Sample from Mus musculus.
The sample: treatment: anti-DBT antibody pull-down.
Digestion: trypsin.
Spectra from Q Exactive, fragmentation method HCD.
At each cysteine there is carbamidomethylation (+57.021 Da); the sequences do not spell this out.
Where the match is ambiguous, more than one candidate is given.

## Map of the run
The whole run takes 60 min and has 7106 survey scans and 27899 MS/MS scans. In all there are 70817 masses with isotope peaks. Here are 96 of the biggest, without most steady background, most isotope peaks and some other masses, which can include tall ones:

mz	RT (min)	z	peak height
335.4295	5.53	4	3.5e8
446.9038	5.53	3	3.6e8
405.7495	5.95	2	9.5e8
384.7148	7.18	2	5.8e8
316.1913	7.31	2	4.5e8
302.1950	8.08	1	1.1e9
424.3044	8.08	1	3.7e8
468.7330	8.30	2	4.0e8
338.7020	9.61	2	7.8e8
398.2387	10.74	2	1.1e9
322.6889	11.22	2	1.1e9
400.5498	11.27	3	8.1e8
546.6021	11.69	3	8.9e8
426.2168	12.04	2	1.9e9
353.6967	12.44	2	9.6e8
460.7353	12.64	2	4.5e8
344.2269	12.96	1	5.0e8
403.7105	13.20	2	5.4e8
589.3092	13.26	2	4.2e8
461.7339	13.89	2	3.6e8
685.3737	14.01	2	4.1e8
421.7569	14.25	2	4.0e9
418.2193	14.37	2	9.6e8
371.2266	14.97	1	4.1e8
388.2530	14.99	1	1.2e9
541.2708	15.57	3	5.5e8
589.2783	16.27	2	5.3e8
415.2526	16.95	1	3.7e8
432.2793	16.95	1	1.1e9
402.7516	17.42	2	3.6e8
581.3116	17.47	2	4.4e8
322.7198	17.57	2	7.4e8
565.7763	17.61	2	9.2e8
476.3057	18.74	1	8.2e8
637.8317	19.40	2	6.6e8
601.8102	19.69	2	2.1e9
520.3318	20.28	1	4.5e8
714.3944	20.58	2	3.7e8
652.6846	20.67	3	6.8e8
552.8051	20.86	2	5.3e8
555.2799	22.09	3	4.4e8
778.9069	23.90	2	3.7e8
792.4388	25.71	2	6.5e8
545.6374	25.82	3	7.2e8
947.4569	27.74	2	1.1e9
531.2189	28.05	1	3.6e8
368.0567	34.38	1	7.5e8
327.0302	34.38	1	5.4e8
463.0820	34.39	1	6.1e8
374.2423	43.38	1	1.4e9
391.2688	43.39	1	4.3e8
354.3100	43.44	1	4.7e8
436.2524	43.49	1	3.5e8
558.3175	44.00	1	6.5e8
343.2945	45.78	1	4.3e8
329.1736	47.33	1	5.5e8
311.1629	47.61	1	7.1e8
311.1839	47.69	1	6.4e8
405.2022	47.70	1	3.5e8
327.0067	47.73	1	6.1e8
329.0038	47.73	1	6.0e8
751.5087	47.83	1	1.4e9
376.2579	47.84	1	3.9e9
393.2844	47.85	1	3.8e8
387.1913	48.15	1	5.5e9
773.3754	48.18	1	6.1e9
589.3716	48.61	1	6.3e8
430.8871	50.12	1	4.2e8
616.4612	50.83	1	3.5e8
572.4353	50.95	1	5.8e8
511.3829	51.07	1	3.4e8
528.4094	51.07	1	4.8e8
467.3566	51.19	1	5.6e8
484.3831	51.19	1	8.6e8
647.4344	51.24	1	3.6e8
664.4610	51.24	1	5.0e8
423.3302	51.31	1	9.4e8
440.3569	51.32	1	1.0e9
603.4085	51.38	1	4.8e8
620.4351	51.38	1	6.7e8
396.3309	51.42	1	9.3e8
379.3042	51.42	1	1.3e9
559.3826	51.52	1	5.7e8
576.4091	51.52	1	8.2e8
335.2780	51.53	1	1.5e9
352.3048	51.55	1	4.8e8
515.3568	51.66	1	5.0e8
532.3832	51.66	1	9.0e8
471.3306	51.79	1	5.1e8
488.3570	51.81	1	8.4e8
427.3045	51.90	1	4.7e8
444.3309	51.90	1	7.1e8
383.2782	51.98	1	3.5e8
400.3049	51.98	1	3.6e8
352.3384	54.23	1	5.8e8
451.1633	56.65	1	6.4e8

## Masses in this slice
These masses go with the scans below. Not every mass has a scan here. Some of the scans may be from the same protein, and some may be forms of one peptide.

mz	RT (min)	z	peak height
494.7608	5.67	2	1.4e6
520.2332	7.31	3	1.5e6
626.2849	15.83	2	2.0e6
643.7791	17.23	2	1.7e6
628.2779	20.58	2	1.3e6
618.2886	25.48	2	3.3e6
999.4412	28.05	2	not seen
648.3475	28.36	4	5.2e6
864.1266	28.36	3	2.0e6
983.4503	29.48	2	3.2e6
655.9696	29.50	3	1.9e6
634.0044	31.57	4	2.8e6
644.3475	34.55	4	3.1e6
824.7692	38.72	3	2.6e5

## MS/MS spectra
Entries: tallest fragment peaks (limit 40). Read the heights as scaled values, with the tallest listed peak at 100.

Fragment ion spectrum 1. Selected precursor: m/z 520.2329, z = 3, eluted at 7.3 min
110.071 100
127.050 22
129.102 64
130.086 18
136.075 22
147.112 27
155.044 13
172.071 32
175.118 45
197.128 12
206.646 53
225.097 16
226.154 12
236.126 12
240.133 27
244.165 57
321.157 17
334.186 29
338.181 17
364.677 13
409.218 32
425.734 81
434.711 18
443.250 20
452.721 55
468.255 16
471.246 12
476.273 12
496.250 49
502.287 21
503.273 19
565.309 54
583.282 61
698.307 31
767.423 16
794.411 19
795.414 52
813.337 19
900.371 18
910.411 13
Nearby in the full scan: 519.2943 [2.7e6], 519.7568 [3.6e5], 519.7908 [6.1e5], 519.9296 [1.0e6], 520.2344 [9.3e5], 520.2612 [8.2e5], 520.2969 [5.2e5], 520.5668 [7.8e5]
Fragment ions:
110.071	imm H
136.075	imm Y
175.118	y1
197.128	b2
236.126	b4++
321.157	y2-NH3
334.186	b3
338.181	y2
364.677	b7-H2O++
409.218	y3
443.250	a4
471.246	b4
496.250	y4
583.282	y5
698.307	y6
813.337	y7
900.371	y8
Interpretation: [Delta:H(2)C(2)]-IGHHSTSDDSSAYR
Certainty: high, 85%
From: 2-oxoisovalerate dehydrogenase subunit alpha, mitochondrial (Bckdha, P50136)

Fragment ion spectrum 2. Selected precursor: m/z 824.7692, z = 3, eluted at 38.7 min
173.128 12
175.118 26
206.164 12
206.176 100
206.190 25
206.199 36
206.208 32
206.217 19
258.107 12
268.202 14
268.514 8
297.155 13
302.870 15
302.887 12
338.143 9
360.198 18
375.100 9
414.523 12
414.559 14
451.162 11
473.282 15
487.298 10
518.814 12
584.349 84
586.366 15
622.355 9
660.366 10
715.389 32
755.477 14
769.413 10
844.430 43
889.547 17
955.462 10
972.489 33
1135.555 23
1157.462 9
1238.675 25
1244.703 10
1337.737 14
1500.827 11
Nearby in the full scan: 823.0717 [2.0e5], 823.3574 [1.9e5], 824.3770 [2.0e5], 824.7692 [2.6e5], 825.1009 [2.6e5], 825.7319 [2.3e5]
Fragment ions:
175.118	y1
258.107	internal QE
268.202	b2
297.155	internal PAQ
487.298	y4
518.814	b9++
584.349	y5
622.355	internal PNPSLL
660.366	b12-H2O++
715.389	y6
844.430	y7
889.547	b8
955.462	y8-NH3
972.489	y8
1135.555	y9
1238.675	b11
1337.737	b12
Interpretation: [Delta:H(2)C(2)]-LKPNPSLLFSDVYQEMPAQLR
Certainty: moderate, 70%
From: 2-oxoisovalerate dehydrogenase subunit alpha, mitochondrial (Bckdha, P50136), if the peptide is right

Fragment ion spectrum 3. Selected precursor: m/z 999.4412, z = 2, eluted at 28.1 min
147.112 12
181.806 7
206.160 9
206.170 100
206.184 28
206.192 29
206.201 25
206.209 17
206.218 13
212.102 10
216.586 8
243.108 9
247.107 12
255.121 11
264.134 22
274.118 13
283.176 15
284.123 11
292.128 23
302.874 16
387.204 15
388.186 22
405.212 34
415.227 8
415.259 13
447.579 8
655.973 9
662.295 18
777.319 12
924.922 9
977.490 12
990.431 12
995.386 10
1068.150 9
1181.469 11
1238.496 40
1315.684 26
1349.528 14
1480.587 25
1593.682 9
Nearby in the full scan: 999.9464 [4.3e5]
Fragment ions:
147.112	y1
243.108	internal NQ
264.134	a2
274.118	b2-H2O
292.128	b2
387.204	b3-H2O
388.186	b3-NH3
405.212	b3
662.295	y5
777.319	y6
990.431	prec-H2O++
995.386	y7
1181.469	y8
1238.496	y9
1349.528	y10-NH3
1480.587	y11
1593.682	y12
Interpretation: QYLLNQGWW[Dioxidation]DEEQEK
Certainty: high, 85%
From: 2-oxoisovalerate dehydrogenase subunit alpha, mitochondrial (Bckdha, P50136)

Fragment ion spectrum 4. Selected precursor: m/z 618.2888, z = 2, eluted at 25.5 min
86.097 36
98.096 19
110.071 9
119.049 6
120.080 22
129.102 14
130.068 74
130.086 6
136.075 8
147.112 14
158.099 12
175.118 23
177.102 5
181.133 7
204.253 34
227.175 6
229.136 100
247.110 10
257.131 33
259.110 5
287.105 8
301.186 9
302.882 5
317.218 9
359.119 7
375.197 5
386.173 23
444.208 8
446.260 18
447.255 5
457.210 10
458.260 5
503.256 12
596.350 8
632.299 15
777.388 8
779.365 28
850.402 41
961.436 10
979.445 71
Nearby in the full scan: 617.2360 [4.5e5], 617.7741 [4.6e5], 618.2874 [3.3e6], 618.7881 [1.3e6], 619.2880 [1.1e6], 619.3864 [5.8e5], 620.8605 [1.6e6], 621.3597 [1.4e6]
Fragment ions:
98.096	a1
120.080	imm F
175.118	y1
229.136	a2
257.131	b2
375.197	y3
386.173	b3
457.210	b4
503.256	y4
632.299	y5
779.365	y6
850.402	y7
961.436	y8-H2O
979.445	y8
Interpretation: [Delta:H(2)C(2)]-VMEAFEQAER
Certainty: moderate, 80%
From: 2-oxoisovalerate dehydrogenase subunit alpha, mitochondrial (Bckdha, P50136), if the peptide is right

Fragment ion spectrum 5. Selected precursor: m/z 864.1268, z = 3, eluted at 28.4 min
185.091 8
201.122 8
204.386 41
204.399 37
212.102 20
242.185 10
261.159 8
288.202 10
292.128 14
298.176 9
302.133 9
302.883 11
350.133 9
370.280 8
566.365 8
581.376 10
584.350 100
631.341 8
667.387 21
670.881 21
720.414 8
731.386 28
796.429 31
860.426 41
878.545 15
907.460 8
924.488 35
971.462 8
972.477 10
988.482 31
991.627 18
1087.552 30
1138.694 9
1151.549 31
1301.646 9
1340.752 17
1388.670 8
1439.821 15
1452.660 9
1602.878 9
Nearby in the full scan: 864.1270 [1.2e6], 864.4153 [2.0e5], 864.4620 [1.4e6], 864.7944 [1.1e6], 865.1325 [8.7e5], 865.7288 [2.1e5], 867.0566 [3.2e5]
Fragment ions:
185.091	internal PS
201.122	internal SL
212.102	internal PN
242.185	b2
261.159	internal LF
288.202	y2
292.128	internal YQ
298.176	internal PSL
302.133	internal SDV
350.133	internal FSD
370.280	b3
581.376	b5
584.350	y5
667.387	y6-CH4SO
670.881	b12++
720.414	b13++
731.386	y6
796.429	y7-CH4SO
860.426	y7
878.545	b8
924.488	y8-CH4SO
971.462	y8-NH3
988.482	y8
991.627	b9
1087.552	y9-CH4SO
1138.694	b10
1151.549	y9
1301.646	y11-CH4SO
1340.752	b12
1388.670	y12-CH4SO
1439.821	b13
1602.878	b14
Interpretation: KLKPNPSLLFSDVYQEM[Oxidation]PAQLR
Certainty: very high, 99%
From: 2-oxoisovalerate dehydrogenase subunit alpha, mitochondrial (Bckdha, P50136)

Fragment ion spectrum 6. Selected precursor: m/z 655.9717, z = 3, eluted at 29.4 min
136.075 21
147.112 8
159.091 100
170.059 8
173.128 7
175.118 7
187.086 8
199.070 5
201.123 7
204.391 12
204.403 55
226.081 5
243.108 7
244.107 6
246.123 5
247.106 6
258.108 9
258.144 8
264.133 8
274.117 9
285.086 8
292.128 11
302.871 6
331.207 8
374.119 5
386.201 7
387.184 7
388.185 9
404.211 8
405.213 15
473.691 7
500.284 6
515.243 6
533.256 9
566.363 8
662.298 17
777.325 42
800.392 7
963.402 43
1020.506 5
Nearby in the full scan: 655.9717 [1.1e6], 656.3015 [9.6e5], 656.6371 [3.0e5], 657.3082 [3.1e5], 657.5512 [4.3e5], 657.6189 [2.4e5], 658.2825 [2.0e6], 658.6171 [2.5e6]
Relative to scan 3, the neutral mass is about 31.97 Da lighter. Recurring here: scan 3's b2, b3, y1, y5 and y6. Moved by the same mass: scan 3's y7 to 963.402.
Fragment ions:
136.075	imm Y
147.112	y1
159.091	imm W
243.108	internal NQ
244.107	internal GW
258.108	internal EQ
258.144	y2-H2O
264.133	a2
274.117	b2-H2O
292.128	b2
374.119	internal DEE
386.201	y3-H2O
387.184	y3-NH3
388.185	b3-NH3
404.211	y3
405.213	b3
473.691	y7-NH3++
500.284	b4-H2O
515.243	y4-H2O
533.256	y4
662.298	y5
777.325	y6
800.392	b7-NH3
963.402	y7
Interpretation: QYLLNQGWWDEEQEK
Certainty: very high, 99%
From: 2-oxoisovalerate dehydrogenase subunit alpha, mitochondrial (Bckdha, P50136)

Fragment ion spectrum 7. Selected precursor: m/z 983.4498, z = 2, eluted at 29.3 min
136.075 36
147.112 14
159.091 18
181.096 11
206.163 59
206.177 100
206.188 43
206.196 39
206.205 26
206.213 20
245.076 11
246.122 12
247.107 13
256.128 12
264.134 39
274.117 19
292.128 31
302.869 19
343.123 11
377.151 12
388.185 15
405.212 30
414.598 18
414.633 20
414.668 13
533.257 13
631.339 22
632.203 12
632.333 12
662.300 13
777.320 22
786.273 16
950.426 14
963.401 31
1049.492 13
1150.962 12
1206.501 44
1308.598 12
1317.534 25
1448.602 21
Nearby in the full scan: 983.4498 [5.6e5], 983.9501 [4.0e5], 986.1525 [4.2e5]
Same neutral mass as scan 6, at another charge and at about the same time. Shared peaks include scan 6's b2, b3, y1, y4, y5, y6 and y7.
Fragment ions:
136.075	imm Y
147.112	y1
159.091	imm W
245.076	internal DE
264.134	a2
274.117	b2-H2O
292.128	b2
388.185	b3-NH3
405.212	b3
533.257	y4
632.333	b5
662.300	y5
777.320	y6
963.401	y7
1206.501	y9
1317.534	y10-NH3
1448.602	y11
Interpretation: QYLLNQGWWDEEQEK
Certainty: very high, 99%
From: 2-oxoisovalerate dehydrogenase subunit alpha, mitochondrial (Bckdha, P50136)

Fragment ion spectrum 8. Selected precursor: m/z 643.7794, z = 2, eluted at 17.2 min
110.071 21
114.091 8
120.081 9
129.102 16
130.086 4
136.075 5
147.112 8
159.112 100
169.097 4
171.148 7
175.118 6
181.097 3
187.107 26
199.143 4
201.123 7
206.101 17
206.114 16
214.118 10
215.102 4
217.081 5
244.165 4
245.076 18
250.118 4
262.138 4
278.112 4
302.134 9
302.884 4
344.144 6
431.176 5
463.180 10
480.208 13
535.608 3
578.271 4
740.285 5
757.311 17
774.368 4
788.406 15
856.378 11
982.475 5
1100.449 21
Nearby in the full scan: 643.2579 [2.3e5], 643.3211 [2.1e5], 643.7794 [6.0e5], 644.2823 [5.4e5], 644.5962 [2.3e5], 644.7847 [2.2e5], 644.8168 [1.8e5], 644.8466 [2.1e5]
Fragment ions:
129.102	y1-H2O
130.086	y1-NH3
136.075	imm Y
147.112	y1
159.112	a2
169.097	b2-H2O
187.107	b2
214.118	internal VN
215.102	internal VD
217.081	internal DE-CO
245.076	internal DE
250.118	internal NY-CO
262.138	y2
278.112	internal NY
302.134	b3
344.144	internal VDE
431.176	b4
463.180	y3-NH3
480.208	y3
740.285	y5-NH3
757.311	y5
856.378	y6
1100.449	y8
Interpretation: SVDEVNYW[Dioxidation]DK
Certainty: high, 90%
From: 2-oxoisovalerate dehydrogenase subunit alpha, mitochondrial (Bckdha, P50136)

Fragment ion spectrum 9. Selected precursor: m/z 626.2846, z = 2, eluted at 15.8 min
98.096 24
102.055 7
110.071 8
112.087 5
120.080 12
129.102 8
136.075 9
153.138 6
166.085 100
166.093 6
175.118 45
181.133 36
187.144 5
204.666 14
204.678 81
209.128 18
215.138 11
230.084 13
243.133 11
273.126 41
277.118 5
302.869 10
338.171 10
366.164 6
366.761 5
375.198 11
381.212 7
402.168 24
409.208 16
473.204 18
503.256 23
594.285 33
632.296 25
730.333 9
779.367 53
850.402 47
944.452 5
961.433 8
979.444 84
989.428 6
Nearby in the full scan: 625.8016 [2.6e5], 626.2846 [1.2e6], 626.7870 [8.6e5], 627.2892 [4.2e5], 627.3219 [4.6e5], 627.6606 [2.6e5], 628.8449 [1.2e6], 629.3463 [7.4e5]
Fragment ions:
98.096	a1
102.055	imm E
112.087	imm R-NH3
120.080	imm F
175.118	y1
209.128	b2-CH4SO
273.126	b2
277.118	internal FE
338.171	b3-CH4SO
375.198	y3
402.168	b3
409.208	b4-CH4SO
473.204	b4
503.256	y4
594.285	prec-CH4SO++
632.296	y5
779.367	y6
850.402	y7
961.433	y8-H2O
979.444	y8
Interpretation: [Delta:H(2)C(2)]-VM[Oxidation]EAFEQAER
Certainty: high, 90%
From: 2-oxoisovalerate dehydrogenase subunit alpha, mitochondrial (Bckdha, P50136)

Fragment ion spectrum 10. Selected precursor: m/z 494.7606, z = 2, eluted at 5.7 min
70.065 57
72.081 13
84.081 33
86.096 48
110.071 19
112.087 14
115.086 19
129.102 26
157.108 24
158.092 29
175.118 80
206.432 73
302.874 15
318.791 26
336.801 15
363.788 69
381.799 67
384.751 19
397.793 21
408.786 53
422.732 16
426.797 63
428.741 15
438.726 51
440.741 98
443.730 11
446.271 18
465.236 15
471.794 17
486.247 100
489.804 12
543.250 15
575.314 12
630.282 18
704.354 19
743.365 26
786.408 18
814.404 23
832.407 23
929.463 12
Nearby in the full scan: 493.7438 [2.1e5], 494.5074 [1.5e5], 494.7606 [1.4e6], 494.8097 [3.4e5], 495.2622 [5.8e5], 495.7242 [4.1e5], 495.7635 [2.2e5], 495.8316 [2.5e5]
Fragment ions:
86.096	imm L/I
112.087	imm R-NH3
157.108	y1-H2O
158.092	y1-NH3
175.118	y1
446.271	y4
486.247	prec-NH3++
543.250	b4
575.314	y5
630.282	b5
704.354	y6
743.365	b6
786.408	a7
814.404	b7
832.407	y7
Interpretation: RQQ[Deamidated]ESLAR
Certainty: high, 95%
Next best: RQ[Deamidated]QESLAR [very low, 5%]
Same sequence; the site is what is uncertain.
From: 2-oxoisovalerate dehydrogenase subunit alpha, mitochondrial (Bckdha, P50136)

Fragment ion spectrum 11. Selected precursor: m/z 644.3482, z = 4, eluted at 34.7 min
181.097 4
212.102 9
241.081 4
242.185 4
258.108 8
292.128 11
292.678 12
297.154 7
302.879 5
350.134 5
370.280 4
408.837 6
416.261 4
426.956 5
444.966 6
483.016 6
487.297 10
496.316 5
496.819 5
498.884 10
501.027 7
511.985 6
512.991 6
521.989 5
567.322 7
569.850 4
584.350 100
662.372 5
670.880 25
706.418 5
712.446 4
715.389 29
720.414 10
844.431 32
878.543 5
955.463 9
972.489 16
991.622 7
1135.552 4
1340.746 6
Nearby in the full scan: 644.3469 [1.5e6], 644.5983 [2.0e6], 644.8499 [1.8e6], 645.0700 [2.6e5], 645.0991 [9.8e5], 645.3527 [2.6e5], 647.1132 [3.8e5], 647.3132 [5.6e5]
Compared with scan 5, the neutral mass is about 15.99 Da lighter. Recurring here: scan 5's b2, b3, b8, b9, b12, b12++, b13++ and y5. Shifted by that mass: scan 5's y6 to 715.389, y7 to 844.431, y8 to 972.489, y9 to 1135.552.
Fragment ions:
212.102	internal PN
242.185	b2
258.108	internal QE
292.128	internal YQ
292.678	y5++
297.154	internal PAQ
350.134	internal FSD
370.280	b3
416.261	y3
487.297	y4
496.316	b9++
496.819	b9++ M+1
567.322	y5-NH3
569.850	b10++
584.350	y5
662.372	b12-NH3++
670.880	b12++
715.389	y6
720.414	b13++
844.431	y7
878.543	b8
955.463	y8-NH3
972.489	y8
991.622	b9
1135.552	y9
1340.746	b12
Interpretation: KLKPNPSLLFSDVYQEMPAQLR
Certainty: very high, 99%
From: 2-oxoisovalerate dehydrogenase subunit alpha, mitochondrial (Bckdha, P50136)

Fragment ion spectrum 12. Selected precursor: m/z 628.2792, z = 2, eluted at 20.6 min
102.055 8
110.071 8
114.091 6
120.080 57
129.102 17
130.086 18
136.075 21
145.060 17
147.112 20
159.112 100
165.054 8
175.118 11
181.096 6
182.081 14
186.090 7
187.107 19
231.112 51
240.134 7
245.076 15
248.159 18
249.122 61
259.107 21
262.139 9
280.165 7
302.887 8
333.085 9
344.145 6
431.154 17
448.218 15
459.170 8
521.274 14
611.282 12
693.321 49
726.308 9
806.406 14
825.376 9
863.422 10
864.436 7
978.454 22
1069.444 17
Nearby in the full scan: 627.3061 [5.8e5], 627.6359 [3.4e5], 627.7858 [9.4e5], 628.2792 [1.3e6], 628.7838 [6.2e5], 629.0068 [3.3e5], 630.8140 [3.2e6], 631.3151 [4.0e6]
Against scan 8, this peptide measures about 31.00 Da lighter. Shared peaks include that scan's b2, y1 and y2. Moved by the same mass: that scan's y5 to 726.308, y6 to 825.376, y8 to 1069.444.
Fragment ions:
102.055	imm E
129.102	y1-H2O
130.086	y1-NH3
136.075	imm Y
147.112	y1
159.112	a2
187.107	b2
262.139	y2
344.145	internal VDE
448.218	y3
459.170	internal DEVN[Deamidated]
611.282	y4
726.308	y5
825.376	y6
1069.444	y8
Interpretation: SVDEVN[Deamidated]YWDK
Certainty: very high, 99%
From: 2-oxoisovalerate dehydrogenase subunit alpha, mitochondrial (Bckdha, P50136)

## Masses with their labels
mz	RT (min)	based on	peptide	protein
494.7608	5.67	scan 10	RQQ[Deamidated]ESLAR (site uncertain)	Bckdha
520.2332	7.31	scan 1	[Delta:H(2)C(2)]-IGHHSTSDDSSAYR	Bckdha
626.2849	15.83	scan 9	[Delta:H(2)C(2)]-VM[Oxidation]EAFEQAER	Bckdha
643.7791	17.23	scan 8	SVDEVNYW[Dioxidation]DK	Bckdha
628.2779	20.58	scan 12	SVDEVN[Deamidated]YWDK	Bckdha
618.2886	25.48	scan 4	[Delta:H(2)C(2)]-VMEAFEQAER (uncertain)	Bckdha, if the peptide is right
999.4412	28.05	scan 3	QYLLNQGWW[Dioxidation]DEEQEK	Bckdha
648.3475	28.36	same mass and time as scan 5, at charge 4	KLKPNPSLLFSDVYQEM[Oxidation]PAQLR	Bckdha
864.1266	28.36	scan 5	KLKPNPSLLFSDVYQEM[Oxidation]PAQLR	Bckdha
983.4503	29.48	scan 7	QYLLNQGWWDEEQEK	Bckdha
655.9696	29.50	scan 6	QYLLNQGWWDEEQEK	Bckdha
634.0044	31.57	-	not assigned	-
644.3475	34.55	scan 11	KLKPNPSLLFSDVYQEMPAQLR	Bckdha
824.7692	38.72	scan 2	[Delta:H(2)C(2)]-LKPNPSLLFSDVYQEMPAQLR (uncertain)	Bckdha, if the peptide is right

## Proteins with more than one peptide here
- Scans 1, 3, 5, 6, 7, 8, 9, 10, 11 and 12: 6 peptides of 2-oxoisovalerate dehydrogenase subunit alpha, mitochondrial (Bckdha, P50136). These scans cover residues 330-353, 363-377 and 387-426 of its 442 residues. Scans 2 and 4 may belong here too.